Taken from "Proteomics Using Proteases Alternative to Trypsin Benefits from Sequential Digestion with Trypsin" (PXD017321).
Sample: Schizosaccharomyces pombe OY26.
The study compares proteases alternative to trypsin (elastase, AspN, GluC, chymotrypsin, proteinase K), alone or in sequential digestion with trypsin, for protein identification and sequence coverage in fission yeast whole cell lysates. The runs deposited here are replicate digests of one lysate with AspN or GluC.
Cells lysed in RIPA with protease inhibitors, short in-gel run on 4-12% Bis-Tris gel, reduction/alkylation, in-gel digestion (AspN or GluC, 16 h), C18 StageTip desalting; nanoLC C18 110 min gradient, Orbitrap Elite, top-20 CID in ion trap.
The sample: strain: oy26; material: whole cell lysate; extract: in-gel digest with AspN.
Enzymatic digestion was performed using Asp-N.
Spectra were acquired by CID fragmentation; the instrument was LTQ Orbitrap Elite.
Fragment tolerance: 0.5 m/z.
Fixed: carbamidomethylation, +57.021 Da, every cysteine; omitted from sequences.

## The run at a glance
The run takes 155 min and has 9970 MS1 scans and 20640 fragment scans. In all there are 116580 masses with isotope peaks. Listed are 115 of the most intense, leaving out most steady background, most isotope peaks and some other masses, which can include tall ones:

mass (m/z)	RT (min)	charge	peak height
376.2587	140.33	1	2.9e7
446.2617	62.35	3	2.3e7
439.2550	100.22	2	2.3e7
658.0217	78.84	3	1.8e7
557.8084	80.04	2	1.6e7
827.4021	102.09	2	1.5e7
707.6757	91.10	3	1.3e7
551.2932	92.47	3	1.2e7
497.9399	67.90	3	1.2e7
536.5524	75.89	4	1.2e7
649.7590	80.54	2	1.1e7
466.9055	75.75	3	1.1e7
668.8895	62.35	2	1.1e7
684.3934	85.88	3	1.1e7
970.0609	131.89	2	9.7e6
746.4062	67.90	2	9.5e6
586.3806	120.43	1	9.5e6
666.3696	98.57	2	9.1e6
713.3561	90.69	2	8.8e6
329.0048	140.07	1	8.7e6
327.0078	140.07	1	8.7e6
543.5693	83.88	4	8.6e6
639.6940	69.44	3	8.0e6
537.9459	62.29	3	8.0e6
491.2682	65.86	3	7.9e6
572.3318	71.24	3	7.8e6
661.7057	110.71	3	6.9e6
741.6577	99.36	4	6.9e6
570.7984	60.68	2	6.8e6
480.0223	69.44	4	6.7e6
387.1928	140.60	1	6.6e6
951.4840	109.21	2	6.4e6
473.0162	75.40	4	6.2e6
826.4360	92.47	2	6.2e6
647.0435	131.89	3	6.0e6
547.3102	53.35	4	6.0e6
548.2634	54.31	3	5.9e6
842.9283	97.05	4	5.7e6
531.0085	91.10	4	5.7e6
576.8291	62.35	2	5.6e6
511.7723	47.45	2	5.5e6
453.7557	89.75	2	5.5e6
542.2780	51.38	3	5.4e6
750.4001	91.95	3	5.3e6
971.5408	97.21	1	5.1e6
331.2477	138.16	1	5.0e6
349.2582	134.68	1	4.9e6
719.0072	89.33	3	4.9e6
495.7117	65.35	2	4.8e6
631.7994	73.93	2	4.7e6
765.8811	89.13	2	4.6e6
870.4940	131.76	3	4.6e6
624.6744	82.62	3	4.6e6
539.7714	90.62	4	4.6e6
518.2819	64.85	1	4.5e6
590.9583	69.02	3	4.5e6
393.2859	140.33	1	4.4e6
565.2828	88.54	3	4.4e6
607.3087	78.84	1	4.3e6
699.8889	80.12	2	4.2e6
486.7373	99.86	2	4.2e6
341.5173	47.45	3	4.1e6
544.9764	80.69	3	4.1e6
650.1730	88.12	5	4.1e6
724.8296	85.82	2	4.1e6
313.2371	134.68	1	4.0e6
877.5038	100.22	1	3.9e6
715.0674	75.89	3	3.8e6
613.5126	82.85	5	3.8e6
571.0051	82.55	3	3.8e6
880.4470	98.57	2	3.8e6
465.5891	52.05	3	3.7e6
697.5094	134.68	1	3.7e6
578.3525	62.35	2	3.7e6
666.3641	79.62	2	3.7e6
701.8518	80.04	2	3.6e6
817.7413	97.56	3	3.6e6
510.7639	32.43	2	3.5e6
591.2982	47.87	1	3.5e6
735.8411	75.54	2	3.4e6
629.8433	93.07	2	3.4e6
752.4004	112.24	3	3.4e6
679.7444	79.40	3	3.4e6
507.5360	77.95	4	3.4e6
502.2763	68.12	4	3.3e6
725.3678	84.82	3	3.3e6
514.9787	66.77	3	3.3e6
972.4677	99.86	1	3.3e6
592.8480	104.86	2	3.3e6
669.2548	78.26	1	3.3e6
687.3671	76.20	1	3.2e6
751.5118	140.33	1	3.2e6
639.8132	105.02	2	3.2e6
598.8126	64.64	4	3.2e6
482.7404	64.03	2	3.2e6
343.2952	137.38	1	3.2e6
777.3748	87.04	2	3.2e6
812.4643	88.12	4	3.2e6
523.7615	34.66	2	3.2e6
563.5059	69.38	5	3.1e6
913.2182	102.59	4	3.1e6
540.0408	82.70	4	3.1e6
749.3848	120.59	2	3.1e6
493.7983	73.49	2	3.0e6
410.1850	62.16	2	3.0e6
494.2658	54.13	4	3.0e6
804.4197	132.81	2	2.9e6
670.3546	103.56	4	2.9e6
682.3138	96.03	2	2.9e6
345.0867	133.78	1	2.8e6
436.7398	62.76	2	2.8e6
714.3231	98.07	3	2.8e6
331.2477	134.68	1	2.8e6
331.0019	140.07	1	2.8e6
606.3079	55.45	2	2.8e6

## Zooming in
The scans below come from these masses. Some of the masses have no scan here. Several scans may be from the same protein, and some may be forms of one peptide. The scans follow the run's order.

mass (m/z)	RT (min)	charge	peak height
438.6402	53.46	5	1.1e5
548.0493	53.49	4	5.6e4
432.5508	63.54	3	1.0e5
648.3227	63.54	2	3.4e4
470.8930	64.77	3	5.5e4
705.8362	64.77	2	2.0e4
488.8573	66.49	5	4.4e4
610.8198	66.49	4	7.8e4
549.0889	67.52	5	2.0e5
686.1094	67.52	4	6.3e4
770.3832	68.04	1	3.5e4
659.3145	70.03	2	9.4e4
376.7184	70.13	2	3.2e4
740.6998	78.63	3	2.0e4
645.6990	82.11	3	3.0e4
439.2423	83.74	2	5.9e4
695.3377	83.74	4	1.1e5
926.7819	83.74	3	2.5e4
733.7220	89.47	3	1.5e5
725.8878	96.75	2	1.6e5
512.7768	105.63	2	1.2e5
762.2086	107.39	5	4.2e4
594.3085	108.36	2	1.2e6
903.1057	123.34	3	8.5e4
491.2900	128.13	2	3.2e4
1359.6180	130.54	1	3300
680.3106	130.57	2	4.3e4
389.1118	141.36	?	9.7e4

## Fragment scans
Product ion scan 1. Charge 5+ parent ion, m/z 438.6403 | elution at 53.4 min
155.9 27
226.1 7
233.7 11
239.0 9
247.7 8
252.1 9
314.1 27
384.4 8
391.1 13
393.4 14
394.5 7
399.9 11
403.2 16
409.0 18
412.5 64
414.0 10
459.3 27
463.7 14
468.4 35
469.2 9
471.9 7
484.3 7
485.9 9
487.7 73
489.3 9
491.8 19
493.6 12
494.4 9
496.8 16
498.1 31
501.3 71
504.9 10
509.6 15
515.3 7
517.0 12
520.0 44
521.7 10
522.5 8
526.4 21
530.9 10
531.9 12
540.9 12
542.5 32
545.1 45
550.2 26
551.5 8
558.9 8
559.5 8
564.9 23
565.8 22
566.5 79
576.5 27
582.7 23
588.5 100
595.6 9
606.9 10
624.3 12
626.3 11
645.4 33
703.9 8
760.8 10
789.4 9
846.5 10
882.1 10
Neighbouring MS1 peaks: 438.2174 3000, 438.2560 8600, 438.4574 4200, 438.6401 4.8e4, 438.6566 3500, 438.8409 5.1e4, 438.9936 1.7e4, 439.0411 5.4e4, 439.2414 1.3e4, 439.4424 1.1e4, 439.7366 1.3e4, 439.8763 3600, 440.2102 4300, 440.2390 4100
Ion assignments: y1 +H 155.9, y3 +GT 314.1, y5 +AI 498.1, y9++ 484.3, y14+++ 542.5, b4++ 247.7, b14++ 846.5, b15++ +A 882.1, b15+++ 588.5, b17+++ +IG 645.4, b2-H2O 226.1
What it could be:
1. DKLHANLCRNRTLVAIGTH	0.99

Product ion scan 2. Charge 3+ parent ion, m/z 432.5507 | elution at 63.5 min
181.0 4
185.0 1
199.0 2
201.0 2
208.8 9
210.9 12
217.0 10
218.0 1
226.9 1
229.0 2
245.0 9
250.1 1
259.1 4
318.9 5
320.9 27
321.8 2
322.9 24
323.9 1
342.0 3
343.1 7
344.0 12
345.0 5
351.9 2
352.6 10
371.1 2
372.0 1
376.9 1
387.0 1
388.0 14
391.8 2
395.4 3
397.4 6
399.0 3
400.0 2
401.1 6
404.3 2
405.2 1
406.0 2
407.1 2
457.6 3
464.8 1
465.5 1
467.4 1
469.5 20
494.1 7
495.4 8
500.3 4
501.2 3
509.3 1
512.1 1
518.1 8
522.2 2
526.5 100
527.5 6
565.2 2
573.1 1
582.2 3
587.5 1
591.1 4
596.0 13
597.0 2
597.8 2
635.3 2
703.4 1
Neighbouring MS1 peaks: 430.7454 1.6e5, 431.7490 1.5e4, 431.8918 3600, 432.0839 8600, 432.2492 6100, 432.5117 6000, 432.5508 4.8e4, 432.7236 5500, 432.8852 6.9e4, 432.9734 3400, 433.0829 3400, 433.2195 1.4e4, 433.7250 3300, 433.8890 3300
Ion assignments: y5++ 352.6, y6++ +A 388.0, y7++ +Y 469.5, y8++ +N 526.5, y9++ +E 591.1, b2 +DE 245.0, y4-NH3 500.3, b3-NH3 342.0, a2 217.0
What it could be:
1. DENYAWLRKT	0.99

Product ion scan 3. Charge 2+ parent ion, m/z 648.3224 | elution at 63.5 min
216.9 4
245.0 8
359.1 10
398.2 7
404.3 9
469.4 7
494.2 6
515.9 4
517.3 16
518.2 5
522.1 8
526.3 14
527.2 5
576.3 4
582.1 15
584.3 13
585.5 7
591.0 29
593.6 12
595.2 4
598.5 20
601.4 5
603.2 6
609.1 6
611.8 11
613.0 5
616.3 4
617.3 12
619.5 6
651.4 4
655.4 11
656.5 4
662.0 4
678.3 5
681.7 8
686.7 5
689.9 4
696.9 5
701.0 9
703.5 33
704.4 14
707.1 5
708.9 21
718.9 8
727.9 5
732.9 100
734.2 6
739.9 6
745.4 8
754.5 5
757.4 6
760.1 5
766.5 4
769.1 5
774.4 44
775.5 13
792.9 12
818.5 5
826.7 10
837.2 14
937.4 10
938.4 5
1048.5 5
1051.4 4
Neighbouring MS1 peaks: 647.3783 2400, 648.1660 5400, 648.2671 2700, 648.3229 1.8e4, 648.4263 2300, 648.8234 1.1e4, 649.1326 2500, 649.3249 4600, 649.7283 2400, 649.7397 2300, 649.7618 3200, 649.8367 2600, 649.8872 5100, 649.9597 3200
The same neutral mass as scan 2, in a different charge state and at about the same time. The peaks in common include that scan's b2, y7++, y8++ and y9++.
Ion assignments: y3 +RKT 404.3, y4 +L 517.3, y5 +W 703.5, y6 +A 774.4, y7 +Y 937.4, y7++ 469.4, y8 +N 1051.4, y8++ 526.3, y9++ +E 591.0, b2 +DE 245.0, b3 +N 359.1, b4 +Y 522.1, b8 1048.5, y6-NH3 757.4, b5-NH3 576.3, a4 494.2, y4 isotope 518.2, y5 isotope 704.4, y6 isotope 775.5, y7 isotope 938.4
What it could be:
1. DENYAWLRKT	0.99

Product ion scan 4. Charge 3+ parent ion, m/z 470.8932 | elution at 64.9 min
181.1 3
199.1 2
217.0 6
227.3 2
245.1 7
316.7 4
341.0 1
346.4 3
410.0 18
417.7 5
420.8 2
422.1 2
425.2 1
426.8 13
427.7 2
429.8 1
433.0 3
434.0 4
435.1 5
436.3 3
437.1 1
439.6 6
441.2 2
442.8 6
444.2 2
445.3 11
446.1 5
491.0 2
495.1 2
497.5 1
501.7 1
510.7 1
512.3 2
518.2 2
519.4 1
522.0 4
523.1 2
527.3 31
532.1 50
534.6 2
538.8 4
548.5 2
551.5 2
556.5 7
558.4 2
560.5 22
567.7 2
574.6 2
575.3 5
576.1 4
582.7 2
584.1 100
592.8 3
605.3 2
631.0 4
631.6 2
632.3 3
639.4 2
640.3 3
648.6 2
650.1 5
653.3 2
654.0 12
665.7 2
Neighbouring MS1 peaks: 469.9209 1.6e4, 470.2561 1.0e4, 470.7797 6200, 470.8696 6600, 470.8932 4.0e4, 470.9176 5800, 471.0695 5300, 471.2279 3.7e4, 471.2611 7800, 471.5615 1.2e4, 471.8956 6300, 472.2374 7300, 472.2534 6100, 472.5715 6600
Compared with scan 2, the neutral mass is about 115.03 Da heavier. Shared peaks include scan 2's b2. Shifted by that mass, divided by the ion's charge: that scan's y5++ to 410.0 (y6++ here), y6++ to 445.3 (y7++ here), y8++ to 584.1 (y9++ here).
Ion assignments: y5 632.3, y6++ +W 410.0, y7++ +A 445.3, y9++ +NY 584.1, b2 +DE 245.1, b10+++ or y10-H2O+++ 426.8
What it could be:
1. DENYAWLRKTD	0.99

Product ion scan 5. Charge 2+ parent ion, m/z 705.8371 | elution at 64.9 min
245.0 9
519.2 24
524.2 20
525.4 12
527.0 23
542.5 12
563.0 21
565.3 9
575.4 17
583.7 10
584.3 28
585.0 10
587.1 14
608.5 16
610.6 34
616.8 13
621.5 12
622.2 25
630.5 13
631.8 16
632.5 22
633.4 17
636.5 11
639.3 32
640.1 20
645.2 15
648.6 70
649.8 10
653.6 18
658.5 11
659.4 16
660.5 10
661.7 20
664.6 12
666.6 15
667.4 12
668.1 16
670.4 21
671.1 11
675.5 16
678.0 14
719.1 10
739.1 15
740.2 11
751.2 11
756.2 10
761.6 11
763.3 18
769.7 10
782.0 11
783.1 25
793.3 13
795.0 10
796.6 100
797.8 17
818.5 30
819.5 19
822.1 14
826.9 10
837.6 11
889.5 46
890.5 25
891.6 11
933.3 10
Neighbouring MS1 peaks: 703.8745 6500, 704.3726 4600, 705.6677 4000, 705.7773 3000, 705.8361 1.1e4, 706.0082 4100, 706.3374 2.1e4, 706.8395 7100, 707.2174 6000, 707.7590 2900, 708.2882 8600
Compared with scan 2, this peptide measures about 115.03 Da heavier. Recurring here: that scan's b2. Shifted by that mass, divided by the ion's charge: scan 2's y7++ to 527.0 (y8++ here), y9++ to 648.6 (y10++ here).
Ion assignments: y4 519.2, y5 +L 632.5, y6 +W 818.5, y7 +A 889.5, y8++ +Y 527.0, y10++ +EN 648.6, b2 +DE 245.0, b10++ or y10-H2O++ 639.3, y6 isotope 819.5, y7 isotope 890.5
What it could be:
1. DENYAWLRKTD	0.99

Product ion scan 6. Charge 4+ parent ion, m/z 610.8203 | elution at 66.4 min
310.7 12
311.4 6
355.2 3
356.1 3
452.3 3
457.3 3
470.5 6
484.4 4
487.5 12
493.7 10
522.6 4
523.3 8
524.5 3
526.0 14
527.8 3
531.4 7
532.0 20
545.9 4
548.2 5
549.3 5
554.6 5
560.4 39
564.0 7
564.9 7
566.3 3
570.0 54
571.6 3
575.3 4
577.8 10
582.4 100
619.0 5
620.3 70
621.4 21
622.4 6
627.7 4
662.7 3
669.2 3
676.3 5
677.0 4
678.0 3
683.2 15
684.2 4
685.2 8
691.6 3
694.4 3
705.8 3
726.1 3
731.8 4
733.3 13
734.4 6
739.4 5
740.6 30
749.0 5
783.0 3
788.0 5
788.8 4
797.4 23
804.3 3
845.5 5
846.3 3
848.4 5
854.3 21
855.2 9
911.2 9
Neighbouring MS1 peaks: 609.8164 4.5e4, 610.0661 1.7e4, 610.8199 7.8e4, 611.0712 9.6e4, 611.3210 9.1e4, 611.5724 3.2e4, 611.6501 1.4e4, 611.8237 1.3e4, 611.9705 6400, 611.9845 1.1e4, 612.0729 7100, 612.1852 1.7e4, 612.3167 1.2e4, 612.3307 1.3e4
Ion assignments: y3 +NRY 452.3, y4 +A 523.3, y5 +P 620.3, y5++ 310.7, y6 +I 733.3, y7 +D 848.4, b13++ 740.6, b15++ +ID 854.3, b15+++ 570.0, b16++ +I 911.2, y5 isotope 621.4, y6 isotope 734.4
What it could be:
1. DPERSPSERPSLKIDIPANRY	0.90

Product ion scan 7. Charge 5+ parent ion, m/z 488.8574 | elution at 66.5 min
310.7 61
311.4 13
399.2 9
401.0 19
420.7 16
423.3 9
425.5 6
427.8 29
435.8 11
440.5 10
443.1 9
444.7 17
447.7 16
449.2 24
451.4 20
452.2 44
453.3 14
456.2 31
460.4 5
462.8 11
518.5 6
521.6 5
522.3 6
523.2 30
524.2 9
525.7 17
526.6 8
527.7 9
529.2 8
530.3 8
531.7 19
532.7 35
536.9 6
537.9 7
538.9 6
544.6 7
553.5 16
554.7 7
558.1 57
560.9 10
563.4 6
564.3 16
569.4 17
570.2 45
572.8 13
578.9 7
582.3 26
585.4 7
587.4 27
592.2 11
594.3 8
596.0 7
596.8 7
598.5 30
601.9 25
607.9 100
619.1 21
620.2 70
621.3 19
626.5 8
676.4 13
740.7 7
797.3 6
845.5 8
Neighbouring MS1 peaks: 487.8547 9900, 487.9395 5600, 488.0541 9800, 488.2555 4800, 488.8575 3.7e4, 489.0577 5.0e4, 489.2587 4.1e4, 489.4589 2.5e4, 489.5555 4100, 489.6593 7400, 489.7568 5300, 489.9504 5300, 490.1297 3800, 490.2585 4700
Same neutral mass as scan 6, in a different charge state and at about the same time. The peaks in common include that scan's b13++, b15+++, y3, y4, y5 and y5++.
Ion assignments: y3 +NRY 452.2, y4 +A 523.2, y5 +P 620.2, y5++ 310.7, y10++ 601.9, y14+++ 558.1, b5 585.4, b12++ 676.4, b13++ +K 740.7, b15+++ +ID 570.2, b16+++ +I 607.9, y3 isotope 453.3, y4 isotope 524.2, y5 isotope 621.3
What it could be:
1. DPERSPSERPSLKIDIPANRY	0.99

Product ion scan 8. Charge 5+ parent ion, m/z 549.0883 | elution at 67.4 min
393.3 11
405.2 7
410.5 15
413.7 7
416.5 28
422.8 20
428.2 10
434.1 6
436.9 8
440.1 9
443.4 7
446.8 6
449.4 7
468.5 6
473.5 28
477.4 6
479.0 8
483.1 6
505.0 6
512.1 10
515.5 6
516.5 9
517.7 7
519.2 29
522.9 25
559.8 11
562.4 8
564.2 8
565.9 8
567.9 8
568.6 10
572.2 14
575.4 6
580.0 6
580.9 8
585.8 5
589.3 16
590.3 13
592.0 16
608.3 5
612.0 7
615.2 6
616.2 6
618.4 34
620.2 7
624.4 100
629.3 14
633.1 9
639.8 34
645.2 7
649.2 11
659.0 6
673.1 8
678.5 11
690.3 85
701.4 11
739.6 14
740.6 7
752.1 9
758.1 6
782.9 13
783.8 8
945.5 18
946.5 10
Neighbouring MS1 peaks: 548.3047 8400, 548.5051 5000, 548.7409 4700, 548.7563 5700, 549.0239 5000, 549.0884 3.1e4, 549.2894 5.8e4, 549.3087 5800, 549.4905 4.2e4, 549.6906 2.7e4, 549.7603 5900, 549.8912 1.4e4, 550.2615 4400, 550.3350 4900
Ion assignments: y5 572.2, y6 +E 701.4, y8 +PF 945.5, y11++ +FGK 639.8, y12++ +T 690.3, y13++ +V 739.6, y14++ +S 782.9, y17+++ +PAH 624.4, y18+++ +Y 678.5, b5 608.3, b10++ 589.3, b11++ +S 633.1, y8++ or y4 473.5, y8 isotope 946.5
What it could be:
1. DNLKHTYPAHSVTFGKPFEVNRLA	0.99

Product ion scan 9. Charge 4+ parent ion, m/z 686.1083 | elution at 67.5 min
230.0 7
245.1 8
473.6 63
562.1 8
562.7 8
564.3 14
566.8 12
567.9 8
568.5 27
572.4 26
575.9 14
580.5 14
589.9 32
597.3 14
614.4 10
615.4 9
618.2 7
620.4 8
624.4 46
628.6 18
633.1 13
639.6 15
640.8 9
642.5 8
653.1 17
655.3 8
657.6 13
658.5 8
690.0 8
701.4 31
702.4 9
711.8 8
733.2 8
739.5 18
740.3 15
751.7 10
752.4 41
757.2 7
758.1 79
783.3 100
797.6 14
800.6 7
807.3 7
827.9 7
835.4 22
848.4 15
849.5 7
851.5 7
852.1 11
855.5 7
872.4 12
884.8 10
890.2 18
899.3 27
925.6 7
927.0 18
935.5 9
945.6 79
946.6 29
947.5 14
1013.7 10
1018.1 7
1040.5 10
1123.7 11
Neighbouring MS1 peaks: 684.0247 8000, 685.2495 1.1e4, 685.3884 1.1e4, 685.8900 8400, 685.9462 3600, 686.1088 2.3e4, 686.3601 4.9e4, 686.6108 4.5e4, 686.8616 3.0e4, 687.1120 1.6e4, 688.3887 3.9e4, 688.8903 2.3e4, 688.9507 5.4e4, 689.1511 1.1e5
Same neutral mass as scan 8, in a different charge state and at about the same time. Shared peaks include scan 8's b11++, y5, y6, y8, y12++, y13++, y14++ and y17+++.
Ion assignments: y5 572.4, y6 +E 701.4, y7 +F 848.4, y8 +P 945.6, y8++ 473.6, y12++ 690.0, y13++ +V 739.5, y14++ +S 783.3, y15++ +H 851.5, y17++ +PA 935.5, y17+++ 624.4, y20+++ +HTY 758.1, y21+++ +K 800.6, b2 +DN 230.0, b7 872.4, b9 +PA 1040.5, b11++ +HS 633.1, b13++ +VT 733.2, b16++ +FGK 899.3, b7-NH3 855.5, b14-H2O++ 797.6, b16-H2O++ 890.2, y6 isotope 702.4, y7 isotope 849.5, y8 isotope 946.6
What it could be:
1. DNLKHTYPAHSVTFGKPFEVNRLA	0.99

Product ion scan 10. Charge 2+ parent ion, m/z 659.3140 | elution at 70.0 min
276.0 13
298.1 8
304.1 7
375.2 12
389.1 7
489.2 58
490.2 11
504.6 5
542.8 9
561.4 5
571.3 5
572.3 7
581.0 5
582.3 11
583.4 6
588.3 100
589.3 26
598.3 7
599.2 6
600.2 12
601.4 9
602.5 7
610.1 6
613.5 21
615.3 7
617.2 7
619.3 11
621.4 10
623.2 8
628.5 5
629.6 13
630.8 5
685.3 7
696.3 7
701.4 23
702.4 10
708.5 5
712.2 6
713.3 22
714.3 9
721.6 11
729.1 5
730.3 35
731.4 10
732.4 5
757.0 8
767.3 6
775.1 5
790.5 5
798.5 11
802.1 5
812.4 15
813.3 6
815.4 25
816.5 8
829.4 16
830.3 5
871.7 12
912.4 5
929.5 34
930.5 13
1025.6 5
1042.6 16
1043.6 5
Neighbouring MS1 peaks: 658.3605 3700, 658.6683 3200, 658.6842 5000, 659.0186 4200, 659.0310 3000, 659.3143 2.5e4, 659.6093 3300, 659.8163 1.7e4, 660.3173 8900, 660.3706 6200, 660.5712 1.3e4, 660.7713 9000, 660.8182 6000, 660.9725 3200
Ion assignments: y2 +ER 304.1, y3 +A 375.2, y4 +N 489.2, y5 +V 588.3, y6 +I 701.4, y7 +N 815.4, y8 +N 929.5, y9 +L 1042.6, b2 +DC 276.0, b3 +L 389.1, b5 +NN 617.2, b6 +I 730.3, b7 +V 829.4, y5-NH3 571.3, y7-NH3 798.5, y8-NH3 912.4, y9-NH3 1025.6, b5-NH3 600.2, b6-NH3 713.3, b7-NH3 812.4, y4 isotope 490.2, y5 isotope 589.3, y6 isotope 702.4, b6-NH3 isotope 714.3, b6 isotope 731.4, b7-NH3 isotope 813.3, y7 isotope 816.5, b7 isotope 830.3, y8 isotope 930.5, y9 isotope 1043.6
What it could be:
1. DCLNNIVNAER	0.99

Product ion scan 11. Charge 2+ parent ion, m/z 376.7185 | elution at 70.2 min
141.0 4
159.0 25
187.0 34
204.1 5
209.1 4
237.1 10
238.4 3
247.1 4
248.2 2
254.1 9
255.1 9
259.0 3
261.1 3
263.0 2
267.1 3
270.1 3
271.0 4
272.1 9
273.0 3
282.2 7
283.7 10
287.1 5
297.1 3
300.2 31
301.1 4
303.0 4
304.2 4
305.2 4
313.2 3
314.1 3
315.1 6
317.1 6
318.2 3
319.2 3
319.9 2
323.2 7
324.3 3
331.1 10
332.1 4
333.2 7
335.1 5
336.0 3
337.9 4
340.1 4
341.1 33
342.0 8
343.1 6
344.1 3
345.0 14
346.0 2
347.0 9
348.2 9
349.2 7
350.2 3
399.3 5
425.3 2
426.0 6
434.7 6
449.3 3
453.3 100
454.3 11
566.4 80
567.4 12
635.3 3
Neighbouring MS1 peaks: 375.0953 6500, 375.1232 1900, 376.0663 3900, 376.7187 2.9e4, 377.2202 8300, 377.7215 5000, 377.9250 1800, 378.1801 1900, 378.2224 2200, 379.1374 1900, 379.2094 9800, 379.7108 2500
Ion assignments: y4 453.3, y5 +L 566.4, y5++ 283.7, b2 +DA 187.0, b3 +L 300.2, b4 +V 399.3, b6 +HV 635.3, b3-H2O 282.2, a2 159.0, a3 272.1, y4 isotope 454.3, y5 isotope 567.4
What it could be:
1. DALVHVV	0.90
2. DALVVHV	0.05
Two adjacent residues could be the other way round.

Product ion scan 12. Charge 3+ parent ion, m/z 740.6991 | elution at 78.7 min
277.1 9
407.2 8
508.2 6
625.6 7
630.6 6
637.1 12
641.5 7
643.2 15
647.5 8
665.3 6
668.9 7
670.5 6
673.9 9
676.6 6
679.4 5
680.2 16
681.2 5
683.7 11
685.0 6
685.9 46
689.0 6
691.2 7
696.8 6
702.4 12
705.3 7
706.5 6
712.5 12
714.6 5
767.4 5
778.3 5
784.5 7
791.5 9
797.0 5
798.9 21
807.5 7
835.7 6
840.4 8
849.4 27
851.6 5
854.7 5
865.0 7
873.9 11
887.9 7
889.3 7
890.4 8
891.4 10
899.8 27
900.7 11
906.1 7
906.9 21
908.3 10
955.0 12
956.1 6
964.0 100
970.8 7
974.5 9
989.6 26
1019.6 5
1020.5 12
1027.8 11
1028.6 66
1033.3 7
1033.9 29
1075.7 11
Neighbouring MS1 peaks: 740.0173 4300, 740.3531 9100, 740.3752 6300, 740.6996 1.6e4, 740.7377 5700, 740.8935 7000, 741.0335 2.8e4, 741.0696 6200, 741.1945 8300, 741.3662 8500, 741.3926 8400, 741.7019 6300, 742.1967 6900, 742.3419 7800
Ion assignments: y17+++ 702.4, b6 778.3, b13++ 798.9, b15++ +TT 899.8, b17+++ +QE 685.9, y2-H2O 277.1, b15-H2O++ 890.4, b16-NH3++ or b16-H2O++ 955.0
What it could be:
1. DKEELYKALGREYTTQEF	0.45

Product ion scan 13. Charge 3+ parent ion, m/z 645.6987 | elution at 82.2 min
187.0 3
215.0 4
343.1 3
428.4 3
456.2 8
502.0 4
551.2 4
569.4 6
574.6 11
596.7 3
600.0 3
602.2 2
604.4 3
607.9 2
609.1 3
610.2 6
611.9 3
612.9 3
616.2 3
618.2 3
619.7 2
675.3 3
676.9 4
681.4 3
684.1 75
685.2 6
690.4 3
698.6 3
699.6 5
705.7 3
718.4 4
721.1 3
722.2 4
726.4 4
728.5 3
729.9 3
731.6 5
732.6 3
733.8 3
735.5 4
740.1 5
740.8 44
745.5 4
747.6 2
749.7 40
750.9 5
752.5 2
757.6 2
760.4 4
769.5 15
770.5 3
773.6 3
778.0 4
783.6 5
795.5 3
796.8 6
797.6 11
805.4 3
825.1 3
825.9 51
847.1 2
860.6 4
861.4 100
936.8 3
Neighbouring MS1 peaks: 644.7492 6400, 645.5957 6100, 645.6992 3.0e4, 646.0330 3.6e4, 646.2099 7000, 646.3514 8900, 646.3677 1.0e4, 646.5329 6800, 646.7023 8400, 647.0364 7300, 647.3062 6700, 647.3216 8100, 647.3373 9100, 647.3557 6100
Ion assignments: y14++ 684.1, y15++ +I 740.8, y17++ +GL 825.9, y18++ +A 861.4, y18+++ 574.6, b2 +DV 215.0, b4 +AG 343.1, b5 +L 456.2, b6 +I 569.4
What it could be:
1. DVAGLIPGAHAGKGLGNKFL	0.90

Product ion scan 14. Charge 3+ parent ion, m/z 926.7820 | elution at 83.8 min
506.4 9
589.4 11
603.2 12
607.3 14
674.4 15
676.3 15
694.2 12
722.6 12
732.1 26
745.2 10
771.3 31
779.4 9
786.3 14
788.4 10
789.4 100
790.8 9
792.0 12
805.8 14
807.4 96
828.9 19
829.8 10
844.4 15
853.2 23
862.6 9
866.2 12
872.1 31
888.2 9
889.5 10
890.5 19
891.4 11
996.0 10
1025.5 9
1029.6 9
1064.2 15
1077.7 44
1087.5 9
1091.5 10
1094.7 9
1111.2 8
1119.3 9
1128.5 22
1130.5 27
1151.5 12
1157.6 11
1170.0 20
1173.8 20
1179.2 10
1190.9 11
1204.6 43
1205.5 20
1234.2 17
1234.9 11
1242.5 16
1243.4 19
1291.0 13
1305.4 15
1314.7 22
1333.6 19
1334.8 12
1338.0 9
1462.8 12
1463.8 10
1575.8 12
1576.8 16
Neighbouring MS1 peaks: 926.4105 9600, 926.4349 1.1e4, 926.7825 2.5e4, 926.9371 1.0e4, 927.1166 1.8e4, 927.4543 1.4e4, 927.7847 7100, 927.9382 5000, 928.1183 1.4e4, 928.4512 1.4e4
Ion assignments: y6 788.4, y9 +GRE 1130.5, y11 +AL 1314.7, y19++ 1190.9, b6 674.4, b17++ 996.0, b18++ +Y 1077.7, b22+++ 872.1, y5-H2O 607.3, y6-NH3 771.3, b15-H2O++ 844.4
What it could be:
1. PTISCDKEELYKALGREYTTQEF	0.99

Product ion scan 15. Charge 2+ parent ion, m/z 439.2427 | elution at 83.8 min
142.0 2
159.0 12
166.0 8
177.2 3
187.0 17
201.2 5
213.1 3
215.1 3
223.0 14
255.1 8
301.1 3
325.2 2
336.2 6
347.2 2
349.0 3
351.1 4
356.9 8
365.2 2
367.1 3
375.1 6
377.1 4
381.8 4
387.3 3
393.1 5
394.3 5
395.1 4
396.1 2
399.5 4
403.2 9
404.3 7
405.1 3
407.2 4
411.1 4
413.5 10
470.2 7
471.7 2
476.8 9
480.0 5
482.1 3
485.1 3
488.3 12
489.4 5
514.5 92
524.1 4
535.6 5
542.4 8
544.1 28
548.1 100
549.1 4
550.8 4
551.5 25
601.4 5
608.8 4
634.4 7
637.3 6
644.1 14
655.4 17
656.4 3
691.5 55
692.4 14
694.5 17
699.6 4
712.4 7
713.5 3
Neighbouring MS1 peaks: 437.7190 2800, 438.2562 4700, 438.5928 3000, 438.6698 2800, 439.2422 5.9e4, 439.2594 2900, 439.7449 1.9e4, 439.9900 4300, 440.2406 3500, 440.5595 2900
Ion assignments: y1 +F 166.0, y2 +G 223.0, y3 +L 336.2, y6 +GKI 634.4, y7 +G 691.5, b2 +DA 187.0, b4 +GG 301.1, b6 +KI 542.4, b7 +L 655.4, b8 +G 712.4, b8++ 356.9, b5-H2O 411.1, b7-H2O 637.3, a2 159.0, b7 isotope 656.4, y7 isotope 692.4, b8 isotope 713.5
What it could be:
1. DAGGKILGF	0.99

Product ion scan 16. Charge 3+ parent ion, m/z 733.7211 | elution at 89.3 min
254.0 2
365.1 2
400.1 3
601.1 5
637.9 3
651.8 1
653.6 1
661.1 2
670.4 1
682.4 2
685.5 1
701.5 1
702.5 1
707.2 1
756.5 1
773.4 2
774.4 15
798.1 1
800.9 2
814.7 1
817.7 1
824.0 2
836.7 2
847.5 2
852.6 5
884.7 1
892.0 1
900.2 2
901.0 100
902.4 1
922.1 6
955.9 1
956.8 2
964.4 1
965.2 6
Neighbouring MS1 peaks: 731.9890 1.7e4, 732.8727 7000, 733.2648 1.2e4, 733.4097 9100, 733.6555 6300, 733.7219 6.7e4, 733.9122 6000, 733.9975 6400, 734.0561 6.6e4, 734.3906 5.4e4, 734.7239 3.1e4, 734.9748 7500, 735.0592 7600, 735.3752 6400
Ion assignments: nothing assigned
What it could be: no confident match

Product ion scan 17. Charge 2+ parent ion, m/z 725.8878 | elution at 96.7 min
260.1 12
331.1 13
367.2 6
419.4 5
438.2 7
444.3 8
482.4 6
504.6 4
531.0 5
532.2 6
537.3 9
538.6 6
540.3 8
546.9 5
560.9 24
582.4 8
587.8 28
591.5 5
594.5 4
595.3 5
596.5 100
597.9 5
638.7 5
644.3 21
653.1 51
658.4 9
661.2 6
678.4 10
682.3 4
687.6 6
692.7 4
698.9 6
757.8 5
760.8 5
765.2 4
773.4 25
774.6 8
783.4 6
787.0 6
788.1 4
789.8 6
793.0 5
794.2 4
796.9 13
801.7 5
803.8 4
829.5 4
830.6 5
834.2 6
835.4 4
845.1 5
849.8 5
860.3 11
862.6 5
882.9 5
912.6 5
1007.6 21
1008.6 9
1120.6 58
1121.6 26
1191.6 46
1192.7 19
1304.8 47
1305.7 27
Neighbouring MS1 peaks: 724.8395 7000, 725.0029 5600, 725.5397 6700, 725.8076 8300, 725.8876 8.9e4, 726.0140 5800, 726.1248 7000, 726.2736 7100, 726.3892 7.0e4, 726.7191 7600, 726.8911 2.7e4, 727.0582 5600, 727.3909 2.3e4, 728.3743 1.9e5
Ion assignments: y2 +LQ 260.1, y3 +A 331.1, y4 +I 444.3, y6 +SF 678.4, b4 482.4, b6 +YQ 773.4, b7 +S 860.3, b8 +F 1007.6, b9 +I 1120.6, b9++ 560.9, b10 +A 1191.6, b10++ 596.5, b11 +L 1304.8, b11++ 653.1, b6 isotope 774.6, b8 isotope 1008.6, b9 isotope 1121.6, b10 isotope 1192.7, b11 isotope 1305.7
What it could be:
1. DPIRYQSFIALQ	0.99

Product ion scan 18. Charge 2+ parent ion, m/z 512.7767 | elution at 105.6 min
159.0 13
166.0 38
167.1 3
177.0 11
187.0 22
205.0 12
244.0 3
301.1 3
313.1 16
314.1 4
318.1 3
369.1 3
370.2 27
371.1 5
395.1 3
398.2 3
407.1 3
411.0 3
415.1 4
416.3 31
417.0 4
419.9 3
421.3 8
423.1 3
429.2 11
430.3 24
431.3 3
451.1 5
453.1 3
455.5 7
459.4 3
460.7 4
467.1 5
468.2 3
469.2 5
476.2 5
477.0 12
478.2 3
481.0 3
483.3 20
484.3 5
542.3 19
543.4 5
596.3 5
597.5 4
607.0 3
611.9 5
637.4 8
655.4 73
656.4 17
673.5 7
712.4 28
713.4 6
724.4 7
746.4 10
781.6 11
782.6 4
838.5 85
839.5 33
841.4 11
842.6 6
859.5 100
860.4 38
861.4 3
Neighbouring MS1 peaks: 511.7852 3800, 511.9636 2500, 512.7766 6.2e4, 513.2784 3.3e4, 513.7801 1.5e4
Compared with scan 15, this peptide measures about 147.07 Da heavier. Recurring here: scan 15's b2, b4, b6, b7, b8 and y1. Shifted by that mass, divided by the ion's charge: scan 15's b8++ to 430.3 (b9++ here), y2 to 370.2 (y3 here), y3 to 483.3 (y4 here), y6 to 781.6 (y7 here), y7 to 838.5 (y8 here).
Ion assignments: y1 +F 166.0, y2 +F 313.1, y3 +G 370.2, y4 +L 483.3, y5 +I 596.3, y6 +K 724.4, y7 +G 781.6, y8 +G 838.5, b2 +DA 187.0, b3 +G 244.0, b4 +G 301.1, b5 +K 429.2, b6 +I 542.3, b7 +L 655.4, b8 +G 712.4, b9 +F 859.5, b9++ 430.3, b7-H2O 637.4, b9-H2O 841.4, a2 159.0, y3 isotope 371.1, y4 isotope 484.3, b6 isotope 543.4, b7 isotope 656.4, b8 isotope 713.4, y7 isotope 782.6, y8 isotope 839.5, b9 isotope 860.4
What it could be:
1. DAGGKILGFF	0.99

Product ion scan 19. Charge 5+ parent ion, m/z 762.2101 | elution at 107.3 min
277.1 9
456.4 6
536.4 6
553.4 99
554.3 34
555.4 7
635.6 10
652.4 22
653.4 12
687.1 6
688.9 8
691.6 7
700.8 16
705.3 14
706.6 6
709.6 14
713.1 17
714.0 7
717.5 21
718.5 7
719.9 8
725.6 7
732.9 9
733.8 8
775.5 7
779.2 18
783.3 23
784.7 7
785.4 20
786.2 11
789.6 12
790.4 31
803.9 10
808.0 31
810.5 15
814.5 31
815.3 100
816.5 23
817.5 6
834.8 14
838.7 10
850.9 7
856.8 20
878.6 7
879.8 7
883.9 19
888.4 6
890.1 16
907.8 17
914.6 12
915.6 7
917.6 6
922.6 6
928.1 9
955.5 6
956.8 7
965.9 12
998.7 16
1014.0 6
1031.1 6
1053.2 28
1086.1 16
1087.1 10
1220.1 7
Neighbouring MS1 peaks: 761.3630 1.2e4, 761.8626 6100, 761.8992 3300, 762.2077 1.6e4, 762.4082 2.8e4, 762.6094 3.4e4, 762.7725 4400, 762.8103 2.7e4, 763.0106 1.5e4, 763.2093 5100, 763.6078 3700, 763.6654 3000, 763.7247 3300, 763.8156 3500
Ion assignments: y4 456.4, y5 +P 553.4, y6 +V 652.4, y7 +Y 815.3, y8 +V 914.6, y27+++ 1014.0, b10++ 635.6, b11++ +M 700.8, b13++ +LT 808.0, b15++ +AK 907.8, b23+++ 890.1, y5-NH3 536.4, y5 isotope 554.3, y6 isotope 653.4, y8 isotope 915.6
What it could be:
1. DEICHLLTRMMLTAKPNPNDSKTLLVYVPPLRA	0.90

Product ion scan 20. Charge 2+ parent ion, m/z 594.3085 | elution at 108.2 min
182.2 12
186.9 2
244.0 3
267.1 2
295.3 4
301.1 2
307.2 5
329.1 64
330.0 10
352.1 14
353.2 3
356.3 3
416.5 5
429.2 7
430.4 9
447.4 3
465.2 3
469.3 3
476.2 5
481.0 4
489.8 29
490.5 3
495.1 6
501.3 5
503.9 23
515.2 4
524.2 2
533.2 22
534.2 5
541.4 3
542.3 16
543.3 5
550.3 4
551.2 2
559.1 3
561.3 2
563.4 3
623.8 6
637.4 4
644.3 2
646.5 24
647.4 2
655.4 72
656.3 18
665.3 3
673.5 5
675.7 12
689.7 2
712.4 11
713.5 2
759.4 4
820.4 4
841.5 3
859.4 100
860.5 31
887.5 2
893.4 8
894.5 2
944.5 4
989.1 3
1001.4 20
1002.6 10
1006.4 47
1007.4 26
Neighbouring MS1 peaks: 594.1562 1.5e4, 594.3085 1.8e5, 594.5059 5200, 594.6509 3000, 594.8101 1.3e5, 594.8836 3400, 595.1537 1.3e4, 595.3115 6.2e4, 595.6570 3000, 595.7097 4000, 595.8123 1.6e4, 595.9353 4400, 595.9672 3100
Compared with scan 18, the neutral mass is about 163.06 Da heavier. The peaks in common include that scan's b3, b4, b5, b6, b7, b8, b9 and b9++. Shifted by that mass: scan 18's y1 to 329.1 (y2 here), y2 to 476.2 (y3 here), y3 to 533.2 (y4 here), y4 to 646.5 (y5 here), y5 to 759.4 (y6 here).
Ion assignments: y1 +Y 182.2, y2 +F 329.1, y3 +F 476.2, y4 +G 533.2, y5 +L 646.5, y6 +I 759.4, y7 +K 887.5, y8 +G 944.5, y9 +G 1001.4, y9++ 501.3, b3 +DAG 244.0, b4 +G 301.1, b5 +K 429.2, b6 +I 542.3, b7 +L 655.4, b8 +G 712.4, b9 +F 859.4, b9++ 430.4, b10 +F 1006.4, b10++ 503.9, y4-H2O 515.2, b6-H2O 524.2, b7-H2O 637.4, b9-H2O 841.5, y4 isotope 534.2, b6 isotope 543.3, y5 isotope 647.4, b7 isotope 656.3, b8 isotope 713.5, b9 isotope 860.5, y9 isotope 1002.6, b10 isotope 1007.4
What it could be:
1. DAGGKILGFFY	0.99

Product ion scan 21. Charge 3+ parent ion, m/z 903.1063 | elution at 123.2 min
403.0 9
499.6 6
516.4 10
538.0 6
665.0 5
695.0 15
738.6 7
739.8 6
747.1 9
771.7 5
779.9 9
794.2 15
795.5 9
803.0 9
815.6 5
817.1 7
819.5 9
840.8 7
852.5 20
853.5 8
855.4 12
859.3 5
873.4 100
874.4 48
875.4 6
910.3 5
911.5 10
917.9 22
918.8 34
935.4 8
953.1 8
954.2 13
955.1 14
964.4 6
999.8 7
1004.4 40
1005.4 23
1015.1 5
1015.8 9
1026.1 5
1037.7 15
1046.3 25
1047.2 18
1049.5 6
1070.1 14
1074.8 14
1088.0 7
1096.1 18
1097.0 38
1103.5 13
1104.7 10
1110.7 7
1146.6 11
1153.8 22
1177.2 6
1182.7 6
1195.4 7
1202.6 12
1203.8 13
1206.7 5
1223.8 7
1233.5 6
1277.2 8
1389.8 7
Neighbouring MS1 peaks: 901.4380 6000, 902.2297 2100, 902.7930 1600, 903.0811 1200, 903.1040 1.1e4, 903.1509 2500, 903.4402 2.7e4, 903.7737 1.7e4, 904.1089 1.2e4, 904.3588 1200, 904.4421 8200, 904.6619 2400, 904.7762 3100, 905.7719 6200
Ion assignments: y3 +CSH 403.0, y7 873.4, y8 +M 1004.4, y9 +V 1103.5, b8 911.5, b11 +YAG 1202.6, b12++ +W 695.0, b13++ +S 738.6, b14++ +E 803.0, b15++ +V 852.5, b16++ +M 917.9, b19++ +PFI 1097.0, y7-H2O 855.4, y7 isotope 874.4, y8 isotope 1005.4
What it could be:
1. DIIRNEVAYAGWSEVMPFILCSH	0.99

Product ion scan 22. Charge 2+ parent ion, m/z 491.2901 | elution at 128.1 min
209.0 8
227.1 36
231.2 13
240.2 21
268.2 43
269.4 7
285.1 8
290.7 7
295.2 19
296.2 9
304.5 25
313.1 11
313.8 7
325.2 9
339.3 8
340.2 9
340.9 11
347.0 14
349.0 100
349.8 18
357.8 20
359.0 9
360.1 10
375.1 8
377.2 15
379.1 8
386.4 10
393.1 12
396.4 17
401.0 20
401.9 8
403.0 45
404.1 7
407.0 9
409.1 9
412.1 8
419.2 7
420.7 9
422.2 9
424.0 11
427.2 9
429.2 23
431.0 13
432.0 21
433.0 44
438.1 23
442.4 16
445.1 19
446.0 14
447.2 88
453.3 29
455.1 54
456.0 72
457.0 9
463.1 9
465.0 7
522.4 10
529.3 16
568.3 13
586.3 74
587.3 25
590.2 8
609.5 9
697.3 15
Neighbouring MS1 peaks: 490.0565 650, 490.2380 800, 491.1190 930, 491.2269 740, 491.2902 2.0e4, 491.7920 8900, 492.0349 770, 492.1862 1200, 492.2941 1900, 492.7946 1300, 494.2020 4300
Ion assignments: nothing assigned
What it could be: not identified

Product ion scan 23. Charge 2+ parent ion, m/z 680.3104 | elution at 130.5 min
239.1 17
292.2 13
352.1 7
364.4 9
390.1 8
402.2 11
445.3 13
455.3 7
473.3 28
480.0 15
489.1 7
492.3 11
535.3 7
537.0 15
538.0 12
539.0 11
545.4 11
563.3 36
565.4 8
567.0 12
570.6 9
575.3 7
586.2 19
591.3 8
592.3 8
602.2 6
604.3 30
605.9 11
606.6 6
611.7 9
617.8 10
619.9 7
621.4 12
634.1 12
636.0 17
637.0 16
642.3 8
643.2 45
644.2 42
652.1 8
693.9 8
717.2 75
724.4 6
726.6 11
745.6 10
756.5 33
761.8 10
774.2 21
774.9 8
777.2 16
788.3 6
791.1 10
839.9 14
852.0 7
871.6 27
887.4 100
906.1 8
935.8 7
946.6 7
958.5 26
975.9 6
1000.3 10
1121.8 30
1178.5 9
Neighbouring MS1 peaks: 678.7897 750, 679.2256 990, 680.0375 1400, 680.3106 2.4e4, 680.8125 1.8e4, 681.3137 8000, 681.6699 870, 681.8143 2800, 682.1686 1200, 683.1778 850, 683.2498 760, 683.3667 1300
Ion assignments: y2 +GY 239.1, y3 +Y 402.2, y4 +A 473.3, y6 +GI 643.2, y7 +L 756.5, y8 +D 871.6, y9 +E 1000.3, b4 489.1, b5 +D 604.3, b6 +L 717.2, b8 +GI 887.4, b9 +A 958.5, b10 +Y 1121.8, b11 +G 1178.5, y4-H2O 455.3, y5 or b5-H2O 586.2
What it could be:
1. DIMEDLGIAYGY	0.99

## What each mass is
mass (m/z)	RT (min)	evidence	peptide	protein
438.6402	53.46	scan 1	DKLHANLCRNRTLVAIGTH	frs1
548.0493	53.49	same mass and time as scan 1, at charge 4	DKLHANLCRNRTLVAIGTH	frs1
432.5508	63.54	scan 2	DENYAWLRKT	frs1
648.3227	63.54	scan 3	DENYAWLRKT	frs1
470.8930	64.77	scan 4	DENYAWLRKTD	frs1
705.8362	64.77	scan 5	DENYAWLRKTD	frs1
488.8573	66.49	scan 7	DPERSPSERPSLKIDIPANRY	frs1
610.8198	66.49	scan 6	DPERSPSERPSLKIDIPANRY	frs1
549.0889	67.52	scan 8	DNLKHTYPAHSVTFGKPFEVNRLA	frs1
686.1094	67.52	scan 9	DNLKHTYPAHSVTFGKPFEVNRLA	frs1
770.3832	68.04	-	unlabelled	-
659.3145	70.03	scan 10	DCLNNIVNAER	rps2201
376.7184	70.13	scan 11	DALVHVV	SPBC428.15
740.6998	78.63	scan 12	DKEELYKALGREYTTQEF (only a guess)	frs1, if the peptide is right
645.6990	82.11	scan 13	DVAGLIPGAHAGKGLGNKFL	SPBC428.15
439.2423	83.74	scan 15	DAGGKILGF	rps2201
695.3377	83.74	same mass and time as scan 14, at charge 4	PTISCDKEELYKALGREYTTQEF	frs1
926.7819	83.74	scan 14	PTISCDKEELYKALGREYTTQEF	frs1
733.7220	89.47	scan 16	unlabelled	-
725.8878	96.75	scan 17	DPIRYQSFIALQ	frs1
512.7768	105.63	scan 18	DAGGKILGFF	rps2201
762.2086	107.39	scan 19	DEICHLLTRMMLTAKPNPNDSKTLLVYVPPLRA	frs1
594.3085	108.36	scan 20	DAGGKILGFFY	rps2201
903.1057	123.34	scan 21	DIIRNEVAYAGWSEVMPFILCSH	frs1
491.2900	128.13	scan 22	unlabelled	-
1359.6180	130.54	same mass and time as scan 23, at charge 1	DIMEDLGIAYGY	frs1
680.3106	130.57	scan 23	DIMEDLGIAYGY	frs1
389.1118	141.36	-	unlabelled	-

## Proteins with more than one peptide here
- Scans 1, 2, 3, 4, 5, 6, 7, 8, 9, 14, 17, 19, 21 and 23: 10 peptides of Phenylalanine--tRNA ligase beta subunit (frs1, O42849). These scans cover residues 2-24, 42-62, 119-149, 313-345 and 352-421 of its 589 residues. Scan 12 may belong here too.
- Scans 10, 15, 18 and 20: 4 peptides of Small ribosomal subunit protein uS8A (rps2201, P0CT58). These scans cover residues 9-19 and 120-130 of its 130 residues.
- Scans 11 and 13: 2 peptides of Uncharacterized GTP-binding protein C428.15 (SPBC428.15, O94362). These scans cover residues 83-102 and 109-115 of its 409 residues.